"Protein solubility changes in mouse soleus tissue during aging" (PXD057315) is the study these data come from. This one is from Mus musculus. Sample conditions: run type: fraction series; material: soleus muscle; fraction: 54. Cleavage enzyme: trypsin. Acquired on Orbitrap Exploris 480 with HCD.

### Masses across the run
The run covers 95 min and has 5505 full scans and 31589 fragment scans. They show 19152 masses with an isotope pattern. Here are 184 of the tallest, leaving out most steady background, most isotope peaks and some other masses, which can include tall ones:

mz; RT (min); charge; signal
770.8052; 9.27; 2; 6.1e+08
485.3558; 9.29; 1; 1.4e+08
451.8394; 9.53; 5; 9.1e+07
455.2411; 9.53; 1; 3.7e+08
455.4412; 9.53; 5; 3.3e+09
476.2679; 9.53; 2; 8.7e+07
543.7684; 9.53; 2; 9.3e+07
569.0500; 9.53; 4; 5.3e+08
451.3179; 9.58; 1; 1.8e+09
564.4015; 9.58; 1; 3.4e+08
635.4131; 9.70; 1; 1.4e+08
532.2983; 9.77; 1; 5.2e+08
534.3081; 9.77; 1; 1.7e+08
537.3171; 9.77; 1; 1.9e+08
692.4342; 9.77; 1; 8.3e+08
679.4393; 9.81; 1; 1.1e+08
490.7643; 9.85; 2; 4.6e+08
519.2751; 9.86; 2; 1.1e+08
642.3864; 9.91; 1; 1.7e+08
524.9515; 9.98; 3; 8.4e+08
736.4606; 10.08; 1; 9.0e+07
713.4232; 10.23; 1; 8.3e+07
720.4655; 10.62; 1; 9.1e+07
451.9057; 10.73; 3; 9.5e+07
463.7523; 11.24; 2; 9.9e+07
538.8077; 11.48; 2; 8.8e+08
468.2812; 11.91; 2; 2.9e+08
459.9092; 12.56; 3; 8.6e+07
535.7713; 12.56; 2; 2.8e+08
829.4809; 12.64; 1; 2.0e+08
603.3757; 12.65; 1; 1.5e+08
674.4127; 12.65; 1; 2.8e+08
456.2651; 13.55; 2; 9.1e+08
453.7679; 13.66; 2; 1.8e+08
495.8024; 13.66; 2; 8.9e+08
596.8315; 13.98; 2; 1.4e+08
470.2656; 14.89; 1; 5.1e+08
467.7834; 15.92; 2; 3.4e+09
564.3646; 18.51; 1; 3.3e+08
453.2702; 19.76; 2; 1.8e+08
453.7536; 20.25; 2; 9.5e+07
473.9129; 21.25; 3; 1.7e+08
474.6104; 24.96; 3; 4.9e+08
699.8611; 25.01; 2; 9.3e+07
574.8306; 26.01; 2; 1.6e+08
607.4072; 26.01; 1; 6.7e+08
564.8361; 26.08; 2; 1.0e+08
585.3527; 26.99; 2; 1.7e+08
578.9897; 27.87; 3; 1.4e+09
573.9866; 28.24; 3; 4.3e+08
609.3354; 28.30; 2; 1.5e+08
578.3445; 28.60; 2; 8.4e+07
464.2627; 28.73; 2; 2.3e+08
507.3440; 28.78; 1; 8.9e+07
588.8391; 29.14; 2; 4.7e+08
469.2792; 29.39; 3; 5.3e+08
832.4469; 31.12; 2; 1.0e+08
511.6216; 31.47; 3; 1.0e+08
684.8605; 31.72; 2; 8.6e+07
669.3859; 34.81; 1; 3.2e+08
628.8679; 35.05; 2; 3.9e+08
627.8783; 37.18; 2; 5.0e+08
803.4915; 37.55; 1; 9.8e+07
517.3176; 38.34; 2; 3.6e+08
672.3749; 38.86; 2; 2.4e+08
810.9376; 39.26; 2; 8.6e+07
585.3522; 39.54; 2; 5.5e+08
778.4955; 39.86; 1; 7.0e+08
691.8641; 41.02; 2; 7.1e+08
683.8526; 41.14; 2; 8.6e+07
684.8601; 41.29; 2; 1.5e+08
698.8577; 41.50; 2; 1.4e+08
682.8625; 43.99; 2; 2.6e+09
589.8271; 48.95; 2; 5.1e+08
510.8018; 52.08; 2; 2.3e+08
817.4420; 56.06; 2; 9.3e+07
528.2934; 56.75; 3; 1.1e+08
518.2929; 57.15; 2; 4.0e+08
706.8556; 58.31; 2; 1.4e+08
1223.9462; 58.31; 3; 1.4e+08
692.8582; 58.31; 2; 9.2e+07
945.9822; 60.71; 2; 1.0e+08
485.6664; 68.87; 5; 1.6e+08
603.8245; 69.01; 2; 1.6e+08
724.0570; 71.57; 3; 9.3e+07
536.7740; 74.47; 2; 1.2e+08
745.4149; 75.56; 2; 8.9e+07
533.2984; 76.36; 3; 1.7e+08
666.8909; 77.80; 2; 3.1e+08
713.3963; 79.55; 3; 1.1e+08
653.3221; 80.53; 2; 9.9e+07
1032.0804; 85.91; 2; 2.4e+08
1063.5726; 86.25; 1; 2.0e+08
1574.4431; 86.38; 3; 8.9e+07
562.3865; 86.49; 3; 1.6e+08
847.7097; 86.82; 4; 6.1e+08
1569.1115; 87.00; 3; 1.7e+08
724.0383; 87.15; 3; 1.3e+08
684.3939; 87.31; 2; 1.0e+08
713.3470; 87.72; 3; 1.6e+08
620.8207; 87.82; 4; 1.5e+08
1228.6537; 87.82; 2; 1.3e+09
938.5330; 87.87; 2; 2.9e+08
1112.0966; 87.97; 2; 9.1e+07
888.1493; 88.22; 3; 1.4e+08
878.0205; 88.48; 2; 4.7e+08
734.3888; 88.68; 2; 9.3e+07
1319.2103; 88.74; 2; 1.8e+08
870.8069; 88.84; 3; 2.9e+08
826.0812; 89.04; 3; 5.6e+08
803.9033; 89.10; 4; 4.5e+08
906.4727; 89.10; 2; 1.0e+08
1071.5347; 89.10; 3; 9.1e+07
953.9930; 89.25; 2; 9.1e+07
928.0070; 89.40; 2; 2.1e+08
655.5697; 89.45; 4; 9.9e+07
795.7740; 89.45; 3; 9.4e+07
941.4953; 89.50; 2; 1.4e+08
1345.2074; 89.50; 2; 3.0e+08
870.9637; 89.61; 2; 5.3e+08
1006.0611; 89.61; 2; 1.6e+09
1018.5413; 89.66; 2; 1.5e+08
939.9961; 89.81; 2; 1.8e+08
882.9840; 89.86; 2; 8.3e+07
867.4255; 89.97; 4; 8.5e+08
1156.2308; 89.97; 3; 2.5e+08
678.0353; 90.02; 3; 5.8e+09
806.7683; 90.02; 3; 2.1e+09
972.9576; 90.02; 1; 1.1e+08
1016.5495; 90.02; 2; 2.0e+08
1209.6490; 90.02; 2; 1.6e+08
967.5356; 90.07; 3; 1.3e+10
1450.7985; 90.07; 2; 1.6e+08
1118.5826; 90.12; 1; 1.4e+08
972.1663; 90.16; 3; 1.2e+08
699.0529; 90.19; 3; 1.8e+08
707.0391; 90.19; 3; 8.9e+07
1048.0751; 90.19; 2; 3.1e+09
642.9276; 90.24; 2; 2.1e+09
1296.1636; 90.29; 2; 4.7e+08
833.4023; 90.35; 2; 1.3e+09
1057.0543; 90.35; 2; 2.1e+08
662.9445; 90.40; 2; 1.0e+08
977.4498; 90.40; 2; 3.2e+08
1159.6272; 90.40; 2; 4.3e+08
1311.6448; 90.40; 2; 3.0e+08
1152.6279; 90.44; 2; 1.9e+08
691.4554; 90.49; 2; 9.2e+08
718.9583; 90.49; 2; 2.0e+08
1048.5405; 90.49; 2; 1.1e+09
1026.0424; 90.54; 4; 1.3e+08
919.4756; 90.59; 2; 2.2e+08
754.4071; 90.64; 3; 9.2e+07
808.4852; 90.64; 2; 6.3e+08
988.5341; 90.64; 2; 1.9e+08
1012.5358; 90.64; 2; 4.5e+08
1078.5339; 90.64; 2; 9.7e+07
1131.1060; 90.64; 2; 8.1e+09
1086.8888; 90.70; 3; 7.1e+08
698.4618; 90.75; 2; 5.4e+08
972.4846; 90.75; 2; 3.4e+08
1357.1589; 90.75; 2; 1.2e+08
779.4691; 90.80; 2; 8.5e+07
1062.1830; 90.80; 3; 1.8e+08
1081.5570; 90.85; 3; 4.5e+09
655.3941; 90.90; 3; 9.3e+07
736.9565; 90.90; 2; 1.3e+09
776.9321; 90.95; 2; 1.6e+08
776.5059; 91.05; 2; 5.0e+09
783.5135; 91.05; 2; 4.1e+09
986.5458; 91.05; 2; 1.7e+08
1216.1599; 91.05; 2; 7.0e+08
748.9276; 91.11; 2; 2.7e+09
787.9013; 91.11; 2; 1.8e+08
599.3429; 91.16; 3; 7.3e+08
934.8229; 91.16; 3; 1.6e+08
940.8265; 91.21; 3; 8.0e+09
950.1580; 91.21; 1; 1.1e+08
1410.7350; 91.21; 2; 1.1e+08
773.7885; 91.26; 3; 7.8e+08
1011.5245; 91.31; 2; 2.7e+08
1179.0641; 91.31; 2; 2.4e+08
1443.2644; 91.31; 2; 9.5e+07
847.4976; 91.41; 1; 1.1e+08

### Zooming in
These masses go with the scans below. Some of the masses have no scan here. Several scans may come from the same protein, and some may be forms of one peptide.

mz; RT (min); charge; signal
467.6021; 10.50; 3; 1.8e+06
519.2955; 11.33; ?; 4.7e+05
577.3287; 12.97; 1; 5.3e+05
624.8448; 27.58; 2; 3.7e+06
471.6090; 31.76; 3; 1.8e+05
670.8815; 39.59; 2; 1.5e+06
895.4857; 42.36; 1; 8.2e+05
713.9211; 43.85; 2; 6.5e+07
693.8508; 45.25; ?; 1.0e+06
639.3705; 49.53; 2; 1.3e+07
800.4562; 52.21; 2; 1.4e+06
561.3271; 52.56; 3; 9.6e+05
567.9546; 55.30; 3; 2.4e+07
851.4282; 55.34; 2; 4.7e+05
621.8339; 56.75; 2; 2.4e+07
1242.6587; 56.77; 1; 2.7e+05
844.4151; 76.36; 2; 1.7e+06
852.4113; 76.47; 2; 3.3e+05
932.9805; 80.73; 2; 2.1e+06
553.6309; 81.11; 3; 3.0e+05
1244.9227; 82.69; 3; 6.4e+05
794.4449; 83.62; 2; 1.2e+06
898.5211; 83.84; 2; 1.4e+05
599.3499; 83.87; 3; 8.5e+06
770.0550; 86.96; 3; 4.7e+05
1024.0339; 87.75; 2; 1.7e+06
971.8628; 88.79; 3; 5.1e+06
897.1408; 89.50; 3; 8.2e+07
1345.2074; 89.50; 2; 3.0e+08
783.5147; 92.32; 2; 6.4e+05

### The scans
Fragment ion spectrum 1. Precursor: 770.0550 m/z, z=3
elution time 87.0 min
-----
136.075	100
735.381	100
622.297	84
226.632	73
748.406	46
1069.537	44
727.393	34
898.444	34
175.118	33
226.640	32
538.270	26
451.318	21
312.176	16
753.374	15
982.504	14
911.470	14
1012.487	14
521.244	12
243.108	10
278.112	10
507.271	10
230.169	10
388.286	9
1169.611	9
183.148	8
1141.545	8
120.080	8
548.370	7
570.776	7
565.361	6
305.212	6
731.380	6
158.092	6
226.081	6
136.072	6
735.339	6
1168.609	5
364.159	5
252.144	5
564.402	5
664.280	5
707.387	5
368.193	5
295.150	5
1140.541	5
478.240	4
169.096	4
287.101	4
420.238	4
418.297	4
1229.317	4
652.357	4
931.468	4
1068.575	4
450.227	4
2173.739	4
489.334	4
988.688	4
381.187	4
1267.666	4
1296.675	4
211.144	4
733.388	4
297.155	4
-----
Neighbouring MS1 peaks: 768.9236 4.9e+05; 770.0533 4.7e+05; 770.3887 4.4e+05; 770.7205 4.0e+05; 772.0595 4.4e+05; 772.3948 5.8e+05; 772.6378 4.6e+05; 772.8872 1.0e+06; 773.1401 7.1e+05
Marked peaks:
136.08: immonium Y
735.38: b4
622.30: b3
748.41: y6
1069.54: y9
898.44: b5
175.12: y1
538.27: y4
312.18: y2
982.50: y8
911.47: y7
1012.49: b6
521.24: y4-17
243.11: internal NQ
278.11: internal YN
507.27: b2
183.15: internal PL-28
305.21: intact tag
731.38: y6-17
158.09: y1-17
1168.61: y10
364.16: internal PEH
707.39: a4
295.15: y2-17
1140.54: b7
1296.68: y11
211.14: internal PL
Ranked matches:
1) [TMTpro]-SDDIYNQVSAYPLPEHR [very high, 99%]
Protein: WASH complex subunit 5 (Washc5, Q8C2E7)

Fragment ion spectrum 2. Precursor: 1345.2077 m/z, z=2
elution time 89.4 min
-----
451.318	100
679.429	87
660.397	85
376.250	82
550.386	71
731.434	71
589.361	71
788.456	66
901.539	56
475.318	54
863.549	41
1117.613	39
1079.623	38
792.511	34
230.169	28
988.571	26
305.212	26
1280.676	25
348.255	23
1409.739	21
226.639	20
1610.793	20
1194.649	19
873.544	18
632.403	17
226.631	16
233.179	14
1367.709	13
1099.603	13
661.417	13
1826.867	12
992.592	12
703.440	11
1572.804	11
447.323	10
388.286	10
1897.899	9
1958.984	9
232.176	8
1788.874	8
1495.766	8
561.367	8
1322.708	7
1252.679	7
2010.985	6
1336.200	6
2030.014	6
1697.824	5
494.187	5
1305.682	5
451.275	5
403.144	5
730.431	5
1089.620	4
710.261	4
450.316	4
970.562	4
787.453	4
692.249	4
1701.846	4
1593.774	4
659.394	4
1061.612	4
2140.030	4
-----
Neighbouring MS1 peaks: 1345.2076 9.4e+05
Marked peaks:
451.32: y1
679.43: y3
660.40: b4
376.25: b1
550.39: y2
731.43: b5
589.36: b3
788.46: b6
901.54: b7
475.32: b2
863.55: y5
1117.61: b9
1079.62: y7
792.51: y4
988.57: b8
305.21: intact tag
1280.68: b10
348.26: a1
1409.74: y10
1610.79: b13
1194.65: y8
873.54: a7
632.40: a4
1367.71: b11
1099.60: b9-18
661.42: y3-18
1826.87: b15
992.59: y6
703.44: a5
1572.80: y11
447.32: a2
1897.90: b16
1958.98: y15
1788.87: y13
1495.77: b12
561.37: a3
1322.71: y9
1252.68: a10
2010.99: b17
1336.20: precursor-18^2
2030.01: y16
1697.82: b14
494.19: internal YSQD
1305.68: y9-17
403.14: internal DSEA
1089.62: a9
970.56: b8-18
1701.85: y12
1593.77: b13-17
1061.61: y7-18
2140.03: b18
Ranked matches:
1) [TMTpro]-AVNAAGLSEYSQDSEAIEVK[TMTpro] [very high, 99%]
Protein: Myomesin-1 (Myom1, Q62234)

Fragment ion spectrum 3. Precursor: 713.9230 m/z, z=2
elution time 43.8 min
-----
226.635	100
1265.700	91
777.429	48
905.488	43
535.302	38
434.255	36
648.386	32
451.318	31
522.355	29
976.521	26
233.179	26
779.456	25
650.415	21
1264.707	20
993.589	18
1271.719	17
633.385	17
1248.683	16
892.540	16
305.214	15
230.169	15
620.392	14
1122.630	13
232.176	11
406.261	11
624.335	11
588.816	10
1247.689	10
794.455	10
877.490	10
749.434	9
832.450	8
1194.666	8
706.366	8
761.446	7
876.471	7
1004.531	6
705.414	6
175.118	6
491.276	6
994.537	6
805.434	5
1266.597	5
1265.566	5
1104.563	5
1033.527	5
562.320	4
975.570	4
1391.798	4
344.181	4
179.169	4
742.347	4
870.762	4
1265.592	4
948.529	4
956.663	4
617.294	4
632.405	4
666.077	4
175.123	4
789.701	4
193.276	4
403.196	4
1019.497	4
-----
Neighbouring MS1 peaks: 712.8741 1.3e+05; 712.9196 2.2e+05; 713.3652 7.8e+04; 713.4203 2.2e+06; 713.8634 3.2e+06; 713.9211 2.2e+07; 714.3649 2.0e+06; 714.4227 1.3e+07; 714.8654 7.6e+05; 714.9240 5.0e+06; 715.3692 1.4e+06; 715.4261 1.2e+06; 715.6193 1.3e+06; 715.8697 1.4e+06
Marked peaks:
777.43: b4
905.49: b5
535.30: b2
434.26: b1
648.39: b3
451.32: y1
522.36: y2
976.52: b6
779.46: y4
650.42: y3
993.59: y6
633.39: y3-17
892.54: y5
305.21: intact tag
620.39: a3
406.26: a1
877.49: a5
749.43: a4
761.45: y4-18
705.41: precursor-17^2
975.57: y6-18
344.18: internal TLE
948.53: a6
632.41: y3-18
Ranked matches:
1) [TMTpro]-ETLEQAK[TMTpro] [very high, 99%]
Protein: Plectin (Plec, Q9QXS1)

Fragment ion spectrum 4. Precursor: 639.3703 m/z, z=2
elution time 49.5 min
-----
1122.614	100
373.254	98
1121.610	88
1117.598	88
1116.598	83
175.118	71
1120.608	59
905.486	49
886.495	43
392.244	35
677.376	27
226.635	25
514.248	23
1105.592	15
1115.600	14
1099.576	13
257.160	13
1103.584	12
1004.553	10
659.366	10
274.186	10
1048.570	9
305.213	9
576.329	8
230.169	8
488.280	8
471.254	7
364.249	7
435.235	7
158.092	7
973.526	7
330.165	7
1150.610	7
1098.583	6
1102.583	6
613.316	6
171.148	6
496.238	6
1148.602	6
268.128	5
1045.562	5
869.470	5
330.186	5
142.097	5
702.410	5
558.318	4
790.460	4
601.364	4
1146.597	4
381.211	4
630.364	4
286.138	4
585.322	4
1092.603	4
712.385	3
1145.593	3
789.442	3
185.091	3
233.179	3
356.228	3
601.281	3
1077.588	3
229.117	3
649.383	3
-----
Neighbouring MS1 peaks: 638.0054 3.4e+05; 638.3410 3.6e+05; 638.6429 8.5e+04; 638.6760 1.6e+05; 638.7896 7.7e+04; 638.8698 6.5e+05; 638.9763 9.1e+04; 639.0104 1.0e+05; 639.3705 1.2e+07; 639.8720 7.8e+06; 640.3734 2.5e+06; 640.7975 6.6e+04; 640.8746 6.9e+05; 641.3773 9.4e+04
Marked peaks:
373.25: y3
175.12: y1
905.49: b6
886.50: y8
392.24: b1
677.38: b4
514.25: internal PSTID
257.16: y2-17
1004.55: b7
659.37: b4-18
274.19: y2
305.21: intact tag
576.33: b3
488.28: y4
471.25: y4-17
364.25: a1
435.24: y8-17^2
158.09: y1-17
330.17: internal TID
613.32: internal PSTIDV
268.13: internal PST-18
869.47: y8-17
702.41: y6
558.32: b3-18
790.46: b5
601.36: y5
630.36: precursor-18^2
286.14: internal PST
789.44: y7
185.09: internal PS
356.23: y3-17
229.12: internal ID
649.38: a4
Ranked matches:
1) [TMTpro]-SPSTIDVVR [very high, 99%]
Protein: Xin actin-binding repeat-containing protein 1 (Xirp1, O70373)

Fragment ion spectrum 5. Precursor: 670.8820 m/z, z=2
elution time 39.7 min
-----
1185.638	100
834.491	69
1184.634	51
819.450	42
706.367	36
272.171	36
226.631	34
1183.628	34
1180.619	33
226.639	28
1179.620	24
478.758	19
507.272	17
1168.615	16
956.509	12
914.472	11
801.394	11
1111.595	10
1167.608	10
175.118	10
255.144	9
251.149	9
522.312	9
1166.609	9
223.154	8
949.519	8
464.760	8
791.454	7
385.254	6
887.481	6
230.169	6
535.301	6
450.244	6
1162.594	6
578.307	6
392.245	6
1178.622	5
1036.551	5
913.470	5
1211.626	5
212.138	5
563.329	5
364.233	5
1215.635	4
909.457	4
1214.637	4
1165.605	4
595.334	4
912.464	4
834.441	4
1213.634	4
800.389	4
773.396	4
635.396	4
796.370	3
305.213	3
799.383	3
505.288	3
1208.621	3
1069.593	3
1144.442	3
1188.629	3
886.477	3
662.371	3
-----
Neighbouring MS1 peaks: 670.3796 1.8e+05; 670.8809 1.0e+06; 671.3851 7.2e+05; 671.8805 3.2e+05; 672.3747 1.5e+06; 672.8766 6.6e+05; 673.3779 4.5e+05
Marked peaks:
834.49: y7
819.45: b5
706.37: b4
272.17: y2
478.76: b6^2
507.27: b2
956.51: b6
175.12: y1
255.14: y2-17
522.31: y4
949.52: y8
791.45: a5
385.25: y3
535.30: b7^2
450.24: internal AQIH
578.31: b3
392.25: b1
364.23: internal IHI
635.40: y5
305.21: intact tag
505.29: y4-17
1069.59: b7
662.37: precursor-17^2
Ranked matches:
1) [TMTpro]-SDAQIHIPR [very high, 99%]
Protein: Alpha-1-antitrypsin 1-4 (Serpina1d, Q00897)

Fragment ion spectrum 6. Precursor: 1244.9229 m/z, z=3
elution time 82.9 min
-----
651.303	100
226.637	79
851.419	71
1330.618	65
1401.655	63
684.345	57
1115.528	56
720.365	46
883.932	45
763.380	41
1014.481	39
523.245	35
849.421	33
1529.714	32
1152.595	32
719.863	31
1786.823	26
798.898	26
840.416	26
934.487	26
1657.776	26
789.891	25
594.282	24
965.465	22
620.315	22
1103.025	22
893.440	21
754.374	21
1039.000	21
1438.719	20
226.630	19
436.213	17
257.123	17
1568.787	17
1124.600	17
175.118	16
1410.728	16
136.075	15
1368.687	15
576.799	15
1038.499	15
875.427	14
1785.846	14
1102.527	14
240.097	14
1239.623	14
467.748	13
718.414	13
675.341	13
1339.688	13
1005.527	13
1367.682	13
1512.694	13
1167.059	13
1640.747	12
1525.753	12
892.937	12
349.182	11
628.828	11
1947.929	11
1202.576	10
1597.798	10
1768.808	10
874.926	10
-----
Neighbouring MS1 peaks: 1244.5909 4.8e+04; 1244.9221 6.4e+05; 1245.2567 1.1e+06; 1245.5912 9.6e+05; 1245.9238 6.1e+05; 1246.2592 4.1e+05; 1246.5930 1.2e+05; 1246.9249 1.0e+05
Marked peaks:
651.30: y7
851.42: y9
1330.62: y13
1401.66: y14
684.35: b9^2
1115.53: y11
720.37: b10^2 iso1
883.93: b14-18^2
763.38: b11^2
1014.48: y10
523.25: y5
849.42: b13^2
1529.71: y15
1152.60: b7
719.86: b10^2
798.90: b12^2
840.42: b13-18^2
934.49: b5
1657.78: y16
789.89: b12-18^2
594.28: y6
965.47: b15-18^2
620.32: b8^2
1103.03: b17^2 iso1
893.44: b14^2 iso1
754.37: b11-18^2
1039.00: b16^2 iso1
1438.72: b10
436.21: y4
257.12: internal QQ
1124.60: a7
175.12: y1
1410.73: a10
136.08: immonium Y
1368.69: b9 iso1
576.80: b7^2
1038.50: b16^2
1102.53: b17^2
1239.62: b8
467.75: b5^2
718.41: b3
675.34: b9-18^2
1339.69: a9
1005.53: b6
1367.68: b9
1512.69: y15-17
1640.75: y16-17
1525.75: b11
892.94: b14^2
349.18: y3
1947.93: b15
1768.81: y17-17
Ranked matches:
1) [TMTpro]-RQESEAFSQASATSYQQQASQTYSLGASSSSR [very high, 99%]
Protein: Myomesin-1 (Myom1, Q62234)

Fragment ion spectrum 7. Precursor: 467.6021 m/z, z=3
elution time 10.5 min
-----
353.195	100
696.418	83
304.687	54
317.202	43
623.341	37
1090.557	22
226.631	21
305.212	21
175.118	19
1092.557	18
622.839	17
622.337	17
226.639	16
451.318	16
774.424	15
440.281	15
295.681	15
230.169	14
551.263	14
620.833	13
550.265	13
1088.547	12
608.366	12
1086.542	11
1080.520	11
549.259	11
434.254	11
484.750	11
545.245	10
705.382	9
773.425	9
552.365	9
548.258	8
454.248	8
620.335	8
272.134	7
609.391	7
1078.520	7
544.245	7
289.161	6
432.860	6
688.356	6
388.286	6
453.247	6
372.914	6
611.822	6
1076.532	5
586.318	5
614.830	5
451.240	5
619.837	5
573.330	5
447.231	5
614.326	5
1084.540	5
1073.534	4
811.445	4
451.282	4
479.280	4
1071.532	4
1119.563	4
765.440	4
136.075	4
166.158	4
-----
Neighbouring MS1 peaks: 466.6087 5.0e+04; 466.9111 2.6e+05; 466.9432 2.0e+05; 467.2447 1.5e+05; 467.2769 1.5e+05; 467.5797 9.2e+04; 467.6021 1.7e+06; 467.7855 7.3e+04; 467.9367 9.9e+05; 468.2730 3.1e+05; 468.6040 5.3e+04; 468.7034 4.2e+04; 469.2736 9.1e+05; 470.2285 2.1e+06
Marked peaks:
696.42: y4
305.21: intact tag
451.32: y1
552.37: y2
811.45: y5
Ranked matches:
1) [TMTpro]-GDLDGSTK[TMTpro] [low, 40%]
Protein: Fibulin-2 (Fbln2, P37889), if the peptide is right

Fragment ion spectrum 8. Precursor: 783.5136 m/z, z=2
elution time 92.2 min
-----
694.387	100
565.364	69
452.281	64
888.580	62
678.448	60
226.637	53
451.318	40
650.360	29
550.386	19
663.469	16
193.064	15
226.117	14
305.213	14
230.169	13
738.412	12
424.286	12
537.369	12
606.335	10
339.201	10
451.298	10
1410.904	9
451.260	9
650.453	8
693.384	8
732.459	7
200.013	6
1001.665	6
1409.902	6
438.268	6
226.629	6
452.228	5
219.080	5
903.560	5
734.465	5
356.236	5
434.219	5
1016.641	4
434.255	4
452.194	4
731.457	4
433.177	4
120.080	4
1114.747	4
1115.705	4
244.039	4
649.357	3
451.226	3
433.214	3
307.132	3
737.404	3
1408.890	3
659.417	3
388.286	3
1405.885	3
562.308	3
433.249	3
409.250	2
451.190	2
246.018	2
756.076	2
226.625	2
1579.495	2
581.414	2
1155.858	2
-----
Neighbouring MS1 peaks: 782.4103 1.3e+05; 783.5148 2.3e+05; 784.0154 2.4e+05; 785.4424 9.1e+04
Marked peaks:
565.36: b2
452.28: b1
888.58: y5
678.45: b3
451.32: y1
550.39: y2
663.47: y3
226.12: internal PQ
305.21: intact tag
424.29: a1
537.37: a2
339.20: internal IPQ
650.45: a3
1001.67: y6
438.27: internal PQIV
903.56: b5
1016.64: b6
120.08: immonium F
1114.75: y7
1115.71: b7
Ranked matches:
1) [TMTpro]-FIIPQIVK[TMTpro] [very high, 99%]
Protein: L-lactate dehydrogenase B chain (Ldhb, P16125)

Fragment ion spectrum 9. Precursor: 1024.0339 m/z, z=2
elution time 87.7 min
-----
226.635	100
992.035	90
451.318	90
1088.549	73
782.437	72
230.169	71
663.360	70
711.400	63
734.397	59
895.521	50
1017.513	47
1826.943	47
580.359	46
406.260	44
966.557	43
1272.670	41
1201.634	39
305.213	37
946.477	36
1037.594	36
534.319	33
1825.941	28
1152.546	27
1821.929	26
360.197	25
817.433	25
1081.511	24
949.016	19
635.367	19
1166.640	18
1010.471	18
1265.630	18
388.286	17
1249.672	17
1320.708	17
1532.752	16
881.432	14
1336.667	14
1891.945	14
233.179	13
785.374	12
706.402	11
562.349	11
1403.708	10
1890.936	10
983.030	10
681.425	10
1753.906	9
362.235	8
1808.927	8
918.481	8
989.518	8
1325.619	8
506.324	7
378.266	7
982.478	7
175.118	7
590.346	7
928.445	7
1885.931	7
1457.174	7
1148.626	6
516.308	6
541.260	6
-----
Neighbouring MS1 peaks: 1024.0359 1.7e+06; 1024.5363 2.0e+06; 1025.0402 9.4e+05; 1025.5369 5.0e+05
Marked peaks:
992.04: precursor-64^2
451.32: y1
1088.55: b8-64
782.44: y4
663.36: b3
711.40: y3
734.40: b4
895.52: y5
1017.51: b7-64
580.36: y2
406.26: b1
966.56: y6
1272.67: b10-64
1201.63: b9-64
305.21: intact tag
946.48: b6-64
1037.59: y7
534.32: b2
1152.55: b8
817.43: b5-64
1081.51: b7
635.37: a3
1166.64: y8
1010.47: b6
1265.63: b9
1249.67: y9-64
1320.71: y10-64
1532.75: b12-64
881.43: b5
1336.67: b10
706.40: a4
562.35: y2-18
1403.71: b11-64
506.32: a2
378.27: a1
982.48: a6
1148.63: y8-18
516.31: b2-18
Ranked matches:
1) [TMTpro]-TQEAM[Oxidation]EAALAMEK[TMTpro] [very high, 99%]
Protein: Ferritin light chain 1 (Ftl1, P29391)

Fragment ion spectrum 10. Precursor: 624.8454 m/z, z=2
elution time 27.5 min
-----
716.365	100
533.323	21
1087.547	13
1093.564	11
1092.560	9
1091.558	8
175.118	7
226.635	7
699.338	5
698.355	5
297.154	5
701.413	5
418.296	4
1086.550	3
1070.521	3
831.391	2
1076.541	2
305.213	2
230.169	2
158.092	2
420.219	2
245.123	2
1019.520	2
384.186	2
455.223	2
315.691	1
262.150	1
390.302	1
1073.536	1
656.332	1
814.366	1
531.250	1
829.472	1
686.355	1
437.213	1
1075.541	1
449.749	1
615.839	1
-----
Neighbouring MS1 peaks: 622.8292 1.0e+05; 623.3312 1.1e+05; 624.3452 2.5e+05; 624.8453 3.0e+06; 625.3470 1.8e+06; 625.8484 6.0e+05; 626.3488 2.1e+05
Marked peaks:
716.37: y7
533.32: b2
175.12: y1
699.34: y7-17
698.36: y7-18
297.15: internal PAQ
701.41: b4
418.30: b1
831.39: y8
305.21: intact tag
158.09: y1-17
420.22: y4
245.12: y2-17
384.19: internal PAQS
455.22: internal PAQSA
262.15: y2
390.30: a1
814.37: y8-17
531.25: y5-17
829.47: b5
615.84: precursor-18^2
Ranked matches:
1) [TMTpro]-LDPAQSASR [very high, 99%]
Protein: Spectrin alpha chain, non-erythrocytic 1 (Sptan1, P16546)

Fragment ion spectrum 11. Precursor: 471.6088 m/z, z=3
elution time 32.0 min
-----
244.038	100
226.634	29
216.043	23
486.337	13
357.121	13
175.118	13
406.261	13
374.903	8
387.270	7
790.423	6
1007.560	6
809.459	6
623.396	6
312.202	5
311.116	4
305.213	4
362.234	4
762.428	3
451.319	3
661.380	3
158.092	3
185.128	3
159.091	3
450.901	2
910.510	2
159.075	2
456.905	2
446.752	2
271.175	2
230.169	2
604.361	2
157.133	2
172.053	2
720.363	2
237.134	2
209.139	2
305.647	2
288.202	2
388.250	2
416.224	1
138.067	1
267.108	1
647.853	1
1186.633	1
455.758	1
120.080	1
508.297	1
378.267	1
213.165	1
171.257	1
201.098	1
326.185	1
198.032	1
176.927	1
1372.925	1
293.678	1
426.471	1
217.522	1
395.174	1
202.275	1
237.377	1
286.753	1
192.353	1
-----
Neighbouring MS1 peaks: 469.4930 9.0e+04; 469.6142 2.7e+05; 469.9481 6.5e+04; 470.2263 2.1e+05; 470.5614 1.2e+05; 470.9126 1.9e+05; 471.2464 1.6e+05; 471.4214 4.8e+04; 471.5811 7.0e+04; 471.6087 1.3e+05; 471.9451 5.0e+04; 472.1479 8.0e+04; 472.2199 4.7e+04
Marked peaks:
486.34: y4
175.12: y1
406.26: b1
387.27: y3
790.42: b5
1007.56: y9
809.46: y7
623.40: y5
312.20: y5^2
305.21: intact tag
762.43: a5
661.38: b4
158.09: y1-17
910.51: y8
446.75: y8-18^2
271.18: y2-17
604.36: b3
288.20: y2
455.76: y8^2
378.27: a1
Ranked matches:
1) [TMTpro]-TPTGEHVVLR [very high, 99%]
Protein: FAD-dependent oxidoreductase domain-containing protein 1 (Foxred1, Q3TQB2)

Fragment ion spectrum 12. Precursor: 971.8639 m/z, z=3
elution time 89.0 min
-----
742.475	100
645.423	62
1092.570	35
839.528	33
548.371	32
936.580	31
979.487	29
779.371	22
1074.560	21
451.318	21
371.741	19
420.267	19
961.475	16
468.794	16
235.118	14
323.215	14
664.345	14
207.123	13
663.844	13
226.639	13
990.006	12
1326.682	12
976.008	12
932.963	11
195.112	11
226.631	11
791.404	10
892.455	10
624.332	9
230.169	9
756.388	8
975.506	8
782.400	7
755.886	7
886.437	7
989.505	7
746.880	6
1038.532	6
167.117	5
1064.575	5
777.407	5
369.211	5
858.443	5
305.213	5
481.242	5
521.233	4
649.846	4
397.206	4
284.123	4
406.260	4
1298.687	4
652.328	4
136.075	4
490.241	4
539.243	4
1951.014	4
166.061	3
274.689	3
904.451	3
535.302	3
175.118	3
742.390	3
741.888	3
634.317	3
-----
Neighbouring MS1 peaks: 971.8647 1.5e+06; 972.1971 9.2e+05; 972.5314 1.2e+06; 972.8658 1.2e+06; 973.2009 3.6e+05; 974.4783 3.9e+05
Marked peaks:
742.48: y4
645.42: y3
1092.57: b7
839.53: y5
548.37: y2
936.58: y6
979.49: b6
779.37: b4
1074.56: b7-18
451.32: y1
371.74: y4^2
420.27: y5^2
961.48: b6-18
468.79: y6^2
235.12: internal PH
323.22: y3^2
664.35: b3
207.12: internal PH-28
663.84: b9^2
990.01: b16^2 iso1
1326.68: b9
932.96: b15^2
195.11: internal PP
791.40: b12^2
892.46: b5
756.39: b11^2 iso1
782.40: b12-18^2
755.89: b11^2
989.51: b16^2
746.88: b11-18^2
167.12: internal PP-28
1064.58: a7
305.21: intact tag
397.21: internal PEGL
284.12: internal PEG
406.26: b1
1298.69: a9
490.24: internal PHPSA
539.24: internal PSAPEG
274.69: y2^2
904.45: b14^2
535.30: b2
Ranked matches:
1) [TMTpro]-TEEDLSLPHPSAPEGLPPPPPK[TMTpro] [very high, 99%]
Protein: Xin actin-binding repeat-containing protein 1 (Xirp1, O70373)

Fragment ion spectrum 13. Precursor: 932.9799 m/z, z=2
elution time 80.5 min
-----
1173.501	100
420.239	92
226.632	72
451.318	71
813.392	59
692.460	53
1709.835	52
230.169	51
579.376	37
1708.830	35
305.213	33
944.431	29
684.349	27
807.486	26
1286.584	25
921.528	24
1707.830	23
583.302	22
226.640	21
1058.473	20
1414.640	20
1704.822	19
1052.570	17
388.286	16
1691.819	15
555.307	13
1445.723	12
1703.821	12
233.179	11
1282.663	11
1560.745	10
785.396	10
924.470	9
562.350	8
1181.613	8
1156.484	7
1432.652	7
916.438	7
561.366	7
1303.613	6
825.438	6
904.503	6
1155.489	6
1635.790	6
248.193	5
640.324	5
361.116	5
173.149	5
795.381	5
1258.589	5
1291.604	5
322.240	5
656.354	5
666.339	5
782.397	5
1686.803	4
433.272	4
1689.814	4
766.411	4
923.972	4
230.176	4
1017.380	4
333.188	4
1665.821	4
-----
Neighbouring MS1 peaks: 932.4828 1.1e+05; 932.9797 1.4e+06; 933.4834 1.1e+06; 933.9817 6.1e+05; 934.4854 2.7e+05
Marked peaks:
1173.50: b7
420.24: b1
451.32: y1
813.39: b4
692.46: y3
579.38: y2
305.21: intact tag
944.43: b5
684.35: b3
807.49: y4
1286.58: b8
921.53: y5
583.30: b2
1058.47: b6
1414.64: b9
1052.57: y6
555.31: a2
1445.72: y9
1282.66: y8
785.40: a4
924.47: precursor-17^2
562.35: y2-17
1181.61: y7
1156.48: b7-17
916.44: a5
561.37: y2-18
904.50: y5-17
1155.49: b7-18
361.12: internal MND
795.38: b4-18
1258.59: a8
656.35: a3
666.34: b3-18
923.97: precursor-18^2
Ranked matches:
1) [TMTpro]-DYTEMNDLQK[TMTpro] [very high, 99%]
Protein: Glutathione peroxidase 1 (Gpx1, P11352)

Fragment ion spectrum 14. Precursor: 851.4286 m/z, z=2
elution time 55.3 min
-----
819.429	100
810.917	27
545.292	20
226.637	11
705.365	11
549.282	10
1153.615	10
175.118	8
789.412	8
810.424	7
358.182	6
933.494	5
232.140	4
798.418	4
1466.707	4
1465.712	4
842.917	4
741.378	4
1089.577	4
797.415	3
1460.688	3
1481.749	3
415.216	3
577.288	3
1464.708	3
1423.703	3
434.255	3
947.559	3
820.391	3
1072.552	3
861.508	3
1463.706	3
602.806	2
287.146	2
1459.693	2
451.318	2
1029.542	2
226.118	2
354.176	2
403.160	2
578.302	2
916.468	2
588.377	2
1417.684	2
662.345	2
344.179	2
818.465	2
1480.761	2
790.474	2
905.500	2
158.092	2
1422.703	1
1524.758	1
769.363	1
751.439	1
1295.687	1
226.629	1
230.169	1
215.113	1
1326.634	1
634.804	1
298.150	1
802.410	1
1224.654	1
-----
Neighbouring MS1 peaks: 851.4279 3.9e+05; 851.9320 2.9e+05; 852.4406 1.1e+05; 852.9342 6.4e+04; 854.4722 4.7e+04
Marked peaks:
819.43: precursor-64^2
545.29: y10-64^2
705.37: y7-64
549.28: b2
175.12: y1
933.49: b5
232.14: y2
842.92: precursor-17^2
1089.58: y10-64
577.29: y10^2
434.26: b1
820.39: y8-64
602.81: y11-64^2
916.47: b5-17
662.35: b9^2
818.47: b4
790.47: a4
905.50: a5
158.09: y1-17
769.36: y7
215.11: y2-17
634.80: y11^2
Ranked matches:
1) [TMTpro]-EDLRDTFAAM[Oxidation]GR [high, 90%]
Protein: Myosin regulatory light chain 11 (Myl11, P97457)

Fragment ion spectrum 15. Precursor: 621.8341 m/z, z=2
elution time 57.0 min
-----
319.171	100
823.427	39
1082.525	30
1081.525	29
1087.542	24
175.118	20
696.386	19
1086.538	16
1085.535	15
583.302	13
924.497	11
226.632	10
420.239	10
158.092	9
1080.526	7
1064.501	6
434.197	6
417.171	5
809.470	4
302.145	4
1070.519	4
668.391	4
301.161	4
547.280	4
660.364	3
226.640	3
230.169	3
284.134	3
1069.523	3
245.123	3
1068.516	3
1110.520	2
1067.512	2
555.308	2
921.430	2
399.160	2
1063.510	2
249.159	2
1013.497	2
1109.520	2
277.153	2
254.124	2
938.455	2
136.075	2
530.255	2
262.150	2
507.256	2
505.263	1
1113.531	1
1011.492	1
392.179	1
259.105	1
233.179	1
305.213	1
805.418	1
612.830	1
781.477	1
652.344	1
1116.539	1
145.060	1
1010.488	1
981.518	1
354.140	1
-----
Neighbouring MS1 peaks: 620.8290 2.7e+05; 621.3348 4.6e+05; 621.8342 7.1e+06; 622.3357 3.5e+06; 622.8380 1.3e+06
Marked peaks:
319.17: y3
823.43: y7
175.12: y1
696.39: b3
583.30: b2
924.50: b5
420.24: b1
158.09: y1-17
434.20: y4
417.17: y4-17
809.47: b4
302.15: y3-17
668.39: a3
301.16: y3-18
547.28: y5
660.36: y6
245.12: y2-17
555.31: a2
249.16: internal YL-28
277.15: internal YL
136.08: immonium Y
530.26: y5-17
262.15: y2
505.26: internal YLID
305.21: intact tag
805.42: y7-18
612.83: precursor-18^2
781.48: a4
145.06: internal GS
981.52: b6
Ranked matches:
1) [TMTpro]-DYLIDGSR [very high, 99%]
Protein: Vinculin (Vcl, Q64727)

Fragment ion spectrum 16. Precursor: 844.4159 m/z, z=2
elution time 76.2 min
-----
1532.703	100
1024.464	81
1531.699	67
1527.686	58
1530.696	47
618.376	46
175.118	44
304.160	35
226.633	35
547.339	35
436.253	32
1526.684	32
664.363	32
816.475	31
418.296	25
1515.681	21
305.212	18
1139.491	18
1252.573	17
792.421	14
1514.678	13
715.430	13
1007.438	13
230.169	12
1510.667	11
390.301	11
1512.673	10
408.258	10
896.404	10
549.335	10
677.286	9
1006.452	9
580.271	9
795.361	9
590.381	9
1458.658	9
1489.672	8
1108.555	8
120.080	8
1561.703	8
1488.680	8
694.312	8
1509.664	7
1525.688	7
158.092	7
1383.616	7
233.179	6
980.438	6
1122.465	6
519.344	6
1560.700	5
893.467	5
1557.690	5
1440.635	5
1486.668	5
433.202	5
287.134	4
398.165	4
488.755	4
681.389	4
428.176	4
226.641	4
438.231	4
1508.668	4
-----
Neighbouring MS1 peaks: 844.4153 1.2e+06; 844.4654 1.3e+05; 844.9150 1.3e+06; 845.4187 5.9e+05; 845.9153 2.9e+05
Marked peaks:
1024.46: y8
175.12: y1
304.16: y2
436.25: b1
664.36: b3
305.21: intact tag
1139.49: y9
1252.57: y10
792.42: b4
1007.44: y8-17
408.26: a1
896.40: y7
549.34: b2
677.29: y5-17
1006.45: y8-18
580.27: y4
795.36: y6
1108.56: b7
120.08: immonium F
694.31: y5
158.09: y1-17
1122.47: y9-17
893.47: b5
433.20: y3
287.13: y2-17
Ranked matches:
1) [TMTpro]-MLDQTTNFEER [very high, 99%]
Protein: Smoothelin (Smtn, Q921U8)

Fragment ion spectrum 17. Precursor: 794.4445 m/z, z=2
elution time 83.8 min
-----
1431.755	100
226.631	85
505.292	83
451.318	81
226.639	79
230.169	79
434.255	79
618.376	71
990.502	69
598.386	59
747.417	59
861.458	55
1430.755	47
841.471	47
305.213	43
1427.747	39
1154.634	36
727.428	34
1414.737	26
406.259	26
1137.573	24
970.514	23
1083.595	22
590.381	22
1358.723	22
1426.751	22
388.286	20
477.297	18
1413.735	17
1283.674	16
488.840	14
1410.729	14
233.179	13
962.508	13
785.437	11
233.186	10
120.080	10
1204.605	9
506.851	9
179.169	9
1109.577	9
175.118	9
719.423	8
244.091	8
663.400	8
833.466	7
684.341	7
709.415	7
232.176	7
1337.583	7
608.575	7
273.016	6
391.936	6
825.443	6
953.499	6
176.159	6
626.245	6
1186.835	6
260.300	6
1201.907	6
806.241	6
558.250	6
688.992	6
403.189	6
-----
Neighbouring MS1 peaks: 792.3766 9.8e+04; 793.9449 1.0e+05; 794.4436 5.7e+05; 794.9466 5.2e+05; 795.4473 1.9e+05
Marked peaks:
505.29: b2
451.32: y1
434.26: b1
618.38: b3
990.50: b6
598.39: y2
747.42: b4
861.46: b5
841.47: y4
305.21: intact tag
1154.63: y7
727.43: y3
406.26: a1
1137.57: b7
970.51: y5
1083.60: y6
590.38: a3
477.30: a2
962.51: a6
785.44: precursor-18^2
120.08: immonium F
1109.58: a7
719.42: a4
244.09: internal EN
833.47: a5
709.42: y3-18
Ranked matches:
1) [TMTpro]-EALENEFK[TMTpro] [very high, 99%]
Protein: Glutathione S-transferase omega-1 (Gsto1, O09131)

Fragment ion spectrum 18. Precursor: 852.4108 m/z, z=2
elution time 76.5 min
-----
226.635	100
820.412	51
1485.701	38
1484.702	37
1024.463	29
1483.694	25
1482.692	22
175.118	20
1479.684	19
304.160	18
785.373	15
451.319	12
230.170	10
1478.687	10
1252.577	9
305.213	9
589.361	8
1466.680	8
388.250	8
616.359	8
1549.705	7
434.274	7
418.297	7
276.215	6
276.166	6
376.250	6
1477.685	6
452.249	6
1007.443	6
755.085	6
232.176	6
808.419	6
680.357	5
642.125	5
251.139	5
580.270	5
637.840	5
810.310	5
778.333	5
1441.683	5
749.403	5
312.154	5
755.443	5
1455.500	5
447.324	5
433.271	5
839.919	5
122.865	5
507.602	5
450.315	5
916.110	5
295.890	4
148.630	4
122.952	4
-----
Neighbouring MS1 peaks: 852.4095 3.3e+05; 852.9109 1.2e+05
Compared with scan 16, the neutral mass is about 15.99 Da heavier. Shared peaks include scan 16's y1, y2, y4, y8 and y10. Moved by the same mass: scan 16's b1 to 452.25, b3 to 680.36, b4 to 808.42.
Marked peaks:
820.41: precursor-64^2
1024.46: y8
175.12: y1
304.16: y2
1252.58: y10
305.21: intact tag
616.36: b3-64
452.25: b1
1007.44: y8-17
808.42: b4
680.36: b3
580.27: y4
778.33: y6-17
Ranked matches:
1) [TMTpro]-M[Oxidation]LDQTTNFEER [very high, 99%]
Protein: Smoothelin (Smtn, Q921U8)

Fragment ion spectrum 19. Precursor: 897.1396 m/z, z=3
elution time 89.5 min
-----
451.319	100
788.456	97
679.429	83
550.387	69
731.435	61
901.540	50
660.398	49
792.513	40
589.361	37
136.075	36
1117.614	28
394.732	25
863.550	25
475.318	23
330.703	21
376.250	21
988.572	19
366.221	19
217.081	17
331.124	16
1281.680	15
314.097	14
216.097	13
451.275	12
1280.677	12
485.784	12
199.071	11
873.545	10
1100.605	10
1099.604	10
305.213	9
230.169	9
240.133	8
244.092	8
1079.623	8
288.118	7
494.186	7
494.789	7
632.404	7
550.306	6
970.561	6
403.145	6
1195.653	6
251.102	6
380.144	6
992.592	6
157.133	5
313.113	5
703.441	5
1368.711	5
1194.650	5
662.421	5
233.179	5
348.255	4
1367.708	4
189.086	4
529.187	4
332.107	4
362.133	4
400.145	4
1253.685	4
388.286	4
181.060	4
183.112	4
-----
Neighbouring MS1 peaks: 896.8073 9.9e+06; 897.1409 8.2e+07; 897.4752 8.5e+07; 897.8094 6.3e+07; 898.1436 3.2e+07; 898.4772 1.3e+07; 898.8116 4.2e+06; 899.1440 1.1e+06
The same neutral mass as scan 2, in a different charge state and at about the same time. Recurring here: scan 2's y1, y2, y3, y4, y5, y6, y7 and y8.
Marked peaks:
451.32: y1
788.46: b6
679.43: y3
550.39: y2
731.44: b5
901.54: b7
660.40: b4
792.51: y4
589.36: b3
136.08: immonium Y
1117.61: b9
863.55: y5
475.32: b2
376.25: b1
988.57: b8
217.08: internal SE
331.12: internal SQD
1281.68: b10 iso1
314.10: internal DSE-18
216.10: internal SQ
1280.68: b10
199.07: internal SE-18
873.55: a7
1100.61: b9-18 iso1
1099.60: b9-18
305.21: intact tag
244.09: internal QD
1079.62: y7
288.12: internal SEA
494.19: internal YSQD
632.40: a4
970.56: b8-18
403.15: internal DSEA
1195.65: y8 iso1
251.10: internal YS
380.14: internal SEY
992.59: y6
313.11: internal SQD-18
703.44: a5
1368.71: b11 iso1
1194.65: y8
348.26: a1
1367.71: b11
189.09: internal SE-28
332.11: internal DSE
362.13: internal SEY-18
Ranked matches:
1) [TMTpro]-AVNAAGLSEYSQDSEAIEVK[TMTpro] [very high, 99%]
Protein: Myomesin-1 (Myom1, Q62234)

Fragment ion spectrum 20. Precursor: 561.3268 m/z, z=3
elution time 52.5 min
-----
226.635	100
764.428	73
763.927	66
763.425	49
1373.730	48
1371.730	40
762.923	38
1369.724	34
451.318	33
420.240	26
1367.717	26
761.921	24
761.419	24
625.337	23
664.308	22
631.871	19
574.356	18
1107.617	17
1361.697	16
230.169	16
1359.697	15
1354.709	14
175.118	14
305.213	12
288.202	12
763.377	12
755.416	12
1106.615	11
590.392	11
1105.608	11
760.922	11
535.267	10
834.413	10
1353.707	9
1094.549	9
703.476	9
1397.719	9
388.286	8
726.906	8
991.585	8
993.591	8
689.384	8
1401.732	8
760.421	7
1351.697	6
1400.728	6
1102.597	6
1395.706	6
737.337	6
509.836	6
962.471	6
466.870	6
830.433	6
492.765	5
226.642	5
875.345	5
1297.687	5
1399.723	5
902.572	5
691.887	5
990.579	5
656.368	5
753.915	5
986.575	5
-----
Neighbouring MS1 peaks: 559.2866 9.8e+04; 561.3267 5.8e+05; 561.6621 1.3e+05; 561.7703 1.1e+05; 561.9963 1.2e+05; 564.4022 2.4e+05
Marked peaks:
451.32: y1
420.24: b1
664.31: b3
631.87: y8^2
574.36: y7^2
305.21: intact tag
763.38: b4
590.39: y2-17
535.27: b2
834.41: b5
703.48: y3-17
509.84: y6^2
962.47: b6
902.57: y5-17
Ranked matches:
1) [TMTpro]-DDEVAQLRK[TMTpro] [very high, 99%]
Protein: L-lactate dehydrogenase B chain (Ldhb, P16125)

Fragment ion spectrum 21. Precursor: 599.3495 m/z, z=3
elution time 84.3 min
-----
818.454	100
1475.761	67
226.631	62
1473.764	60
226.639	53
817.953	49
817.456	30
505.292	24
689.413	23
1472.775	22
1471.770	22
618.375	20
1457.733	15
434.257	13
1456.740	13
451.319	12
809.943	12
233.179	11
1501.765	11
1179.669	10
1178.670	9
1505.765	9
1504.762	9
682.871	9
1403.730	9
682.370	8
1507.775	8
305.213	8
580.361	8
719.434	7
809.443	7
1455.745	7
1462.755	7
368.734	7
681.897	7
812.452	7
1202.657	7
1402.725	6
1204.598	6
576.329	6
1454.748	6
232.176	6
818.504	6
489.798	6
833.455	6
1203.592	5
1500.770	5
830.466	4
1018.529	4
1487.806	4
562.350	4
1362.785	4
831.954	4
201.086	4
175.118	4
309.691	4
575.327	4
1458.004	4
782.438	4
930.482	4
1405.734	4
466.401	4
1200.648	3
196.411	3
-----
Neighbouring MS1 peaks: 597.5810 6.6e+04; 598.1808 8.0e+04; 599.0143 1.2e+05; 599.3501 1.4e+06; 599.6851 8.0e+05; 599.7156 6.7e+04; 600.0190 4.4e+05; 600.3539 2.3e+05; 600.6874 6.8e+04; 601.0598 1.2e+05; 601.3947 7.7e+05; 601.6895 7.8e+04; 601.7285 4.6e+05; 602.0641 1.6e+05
Marked peaks:
818.45: b5
505.29: b2
689.41: b4
618.38: b3
434.26: b1
451.32: y1
1179.67: y7 iso1
1178.67: y7
305.21: intact tag
580.36: y2
719.43: y3-17
368.73: y3^2
681.90: y9^2
489.80: y5^2
562.35: y2-18
1362.79: y9
Ranked matches:
1) [TMTpro]-EAIAELEREK[TMTpro] [very high, 99%]
Protein: Plectin (Plec, Q9QXS1)

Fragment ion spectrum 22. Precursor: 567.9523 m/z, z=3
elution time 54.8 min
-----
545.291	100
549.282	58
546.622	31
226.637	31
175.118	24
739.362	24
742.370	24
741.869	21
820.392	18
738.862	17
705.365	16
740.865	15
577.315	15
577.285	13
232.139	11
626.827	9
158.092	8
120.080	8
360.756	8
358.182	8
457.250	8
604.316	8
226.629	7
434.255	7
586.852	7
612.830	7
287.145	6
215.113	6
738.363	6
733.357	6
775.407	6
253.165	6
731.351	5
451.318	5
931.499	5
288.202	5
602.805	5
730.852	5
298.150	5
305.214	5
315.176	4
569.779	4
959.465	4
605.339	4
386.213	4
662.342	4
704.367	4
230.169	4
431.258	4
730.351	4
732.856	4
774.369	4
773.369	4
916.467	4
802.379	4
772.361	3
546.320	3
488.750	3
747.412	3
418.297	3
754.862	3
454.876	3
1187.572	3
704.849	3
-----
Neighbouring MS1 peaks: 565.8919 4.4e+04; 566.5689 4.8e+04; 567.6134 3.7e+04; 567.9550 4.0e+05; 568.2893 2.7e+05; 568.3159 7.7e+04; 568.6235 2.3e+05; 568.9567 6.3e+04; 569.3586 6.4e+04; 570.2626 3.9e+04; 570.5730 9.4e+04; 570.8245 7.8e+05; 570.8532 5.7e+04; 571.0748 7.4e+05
Same neutral mass as scan 14, at another charge. Recurring here: scan 14's b1, b2, b9^2, y1, y2 and y10^2.
Marked peaks:
545.29: y10-64^2
549.28: b2
546.62: precursor-64^3
175.12: y1
820.39: y8-64
705.37: y7-64
577.29: y10^2
232.14: y2
626.83: b8^2
158.09: y1-17
120.08: immonium F
457.25: y5-64
604.32: y6-64
434.26: b1
215.11: y2-17
305.21: intact tag
315.18: y3-64
386.21: y4-64
662.34: b9^2
916.47: b5-17
Ranked matches:
1) [TMTpro]-EDLRDTFAAM[Oxidation]GR [very high, 99%]
Protein: Myosin regulatory light chain 11 (Myl11, P97457)

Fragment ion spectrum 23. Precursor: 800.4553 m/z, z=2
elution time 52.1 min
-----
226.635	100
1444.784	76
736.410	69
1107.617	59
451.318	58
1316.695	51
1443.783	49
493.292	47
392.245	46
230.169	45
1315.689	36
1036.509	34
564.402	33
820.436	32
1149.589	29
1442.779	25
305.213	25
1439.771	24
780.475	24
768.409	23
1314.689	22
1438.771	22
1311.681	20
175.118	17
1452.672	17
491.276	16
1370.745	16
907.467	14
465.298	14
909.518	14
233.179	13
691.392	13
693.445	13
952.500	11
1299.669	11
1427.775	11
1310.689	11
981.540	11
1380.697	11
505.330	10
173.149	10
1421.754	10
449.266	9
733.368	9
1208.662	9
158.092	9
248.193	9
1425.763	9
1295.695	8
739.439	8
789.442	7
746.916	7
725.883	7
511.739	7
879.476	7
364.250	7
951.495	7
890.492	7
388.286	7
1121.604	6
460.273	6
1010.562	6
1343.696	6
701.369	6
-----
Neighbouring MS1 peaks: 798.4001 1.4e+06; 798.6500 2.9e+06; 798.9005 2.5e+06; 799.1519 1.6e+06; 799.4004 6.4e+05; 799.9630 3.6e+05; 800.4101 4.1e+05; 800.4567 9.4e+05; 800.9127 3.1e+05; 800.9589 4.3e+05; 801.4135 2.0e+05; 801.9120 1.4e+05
Marked peaks:
1107.62: y7
451.32: y1
493.29: b2
392.25: b1
1036.51: b7
564.40: y2
820.44: b5
1149.59: b8
305.21: intact tag
780.48: y4
907.47: b6
465.30: a2
909.52: y5
691.39: b4
693.45: y3
1208.66: y8
879.48: a6
364.25: a1
1121.60: a8
1010.56: y6
Ranked matches:
1) [TMTpro]-STPTESELK[TMTpro] [very high, 99%]
Protein: Trafficking protein particle complex subunit 2-like protein (Trappc2l, Q9JME7)

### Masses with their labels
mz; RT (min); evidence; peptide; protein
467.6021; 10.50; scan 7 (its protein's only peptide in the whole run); [TMTpro]-GDLDGSTK[TMTpro] (only a guess); Fbln2, if the peptide is right (rests on one peptide)
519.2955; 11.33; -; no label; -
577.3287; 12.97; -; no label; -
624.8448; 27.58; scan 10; [TMTpro]-LDPAQSASR; Sptan1
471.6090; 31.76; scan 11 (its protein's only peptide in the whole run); [TMTpro]-TPTGEHVVLR; Foxred1 (rests on one peptide)
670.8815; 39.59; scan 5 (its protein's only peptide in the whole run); [TMTpro]-SDAQIHIPR; Serpina1d (rests on one peptide)
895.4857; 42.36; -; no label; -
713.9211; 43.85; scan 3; [TMTpro]-ETLEQAK[TMTpro]; Plec
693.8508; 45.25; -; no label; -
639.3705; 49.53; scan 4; [TMTpro]-SPSTIDVVR; Xirp1
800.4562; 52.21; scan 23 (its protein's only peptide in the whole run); [TMTpro]-STPTESELK[TMTpro]; Trappc2l (rests on one peptide)
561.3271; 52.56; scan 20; [TMTpro]-DDEVAQLRK[TMTpro]; Ldhb
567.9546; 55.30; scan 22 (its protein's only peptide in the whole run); [TMTpro]-EDLRDTFAAM[Oxidation]GR; Myl11 (rests on one peptide)
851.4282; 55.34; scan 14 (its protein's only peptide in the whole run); [TMTpro]-EDLRDTFAAM[Oxidation]GR; Myl11 (rests on one peptide)
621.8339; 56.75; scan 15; [TMTpro]-DYLIDGSR; Vcl
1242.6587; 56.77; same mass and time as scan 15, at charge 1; [TMTpro]-DYLIDGSR; Vcl
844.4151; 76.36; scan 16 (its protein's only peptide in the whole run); [TMTpro]-MLDQTTNFEER; Smtn (rests on one peptide)
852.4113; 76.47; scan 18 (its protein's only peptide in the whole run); [TMTpro]-M[Oxidation]LDQTTNFEER; Smtn (rests on one peptide)
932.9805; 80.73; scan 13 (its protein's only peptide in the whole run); [TMTpro]-DYTEMNDLQK[TMTpro]; Gpx1 (rests on one peptide)
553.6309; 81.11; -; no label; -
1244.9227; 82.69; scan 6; [TMTpro]-RQESEAFSQASATSYQQQASQTYSLGASSSSR; Myom1
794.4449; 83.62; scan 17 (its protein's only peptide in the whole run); [TMTpro]-EALENEFK[TMTpro]; Gsto1 (rests on one peptide)
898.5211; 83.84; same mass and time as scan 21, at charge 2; [TMTpro]-EAIAELEREK[TMTpro]; Plec
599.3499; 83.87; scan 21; [TMTpro]-EAIAELEREK[TMTpro]; Plec
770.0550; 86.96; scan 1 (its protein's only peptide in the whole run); [TMTpro]-SDDIYNQVSAYPLPEHR; Washc5 (rests on one peptide)
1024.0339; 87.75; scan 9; [TMTpro]-TQEAM[Oxidation]EAALAMEK[TMTpro]; Ftl1
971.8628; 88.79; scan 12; [TMTpro]-TEEDLSLPHPSAPEGLPPPPPK[TMTpro]; Xirp1
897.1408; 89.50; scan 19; [TMTpro]-AVNAAGLSEYSQDSEAIEVK[TMTpro]; Myom1
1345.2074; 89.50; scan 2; [TMTpro]-AVNAAGLSEYSQDSEAIEVK[TMTpro]; Myom1
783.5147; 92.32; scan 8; [TMTpro]-FIIPQIVK[TMTpro]; Ldhb

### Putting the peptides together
- Scans 2, 6 and 19: 2 peptides of Myomesin-1 (Myom1, Q62234). These scans cover residues 55-86 and 793-812 of its 1667 residues.
- Scans 3 and 21: 2 peptides of Plectin (Plec, Q9QXS1). These scans cover residues 2595-2604 and 3376-3382 of its 4691 residues.
- Scans 4 and 12: 2 peptides of Xin actin-binding repeat-containing protein 1 (Xirp1, O70373). These scans cover residues 18-39 and 531-539 of its 1129 residues.
- Scans 8 and 20: 2 peptides of L-lactate dehydrogenase B chain (Ldhb, P16125). These scans cover residues 120-127 and 311-319 of its 334 residues.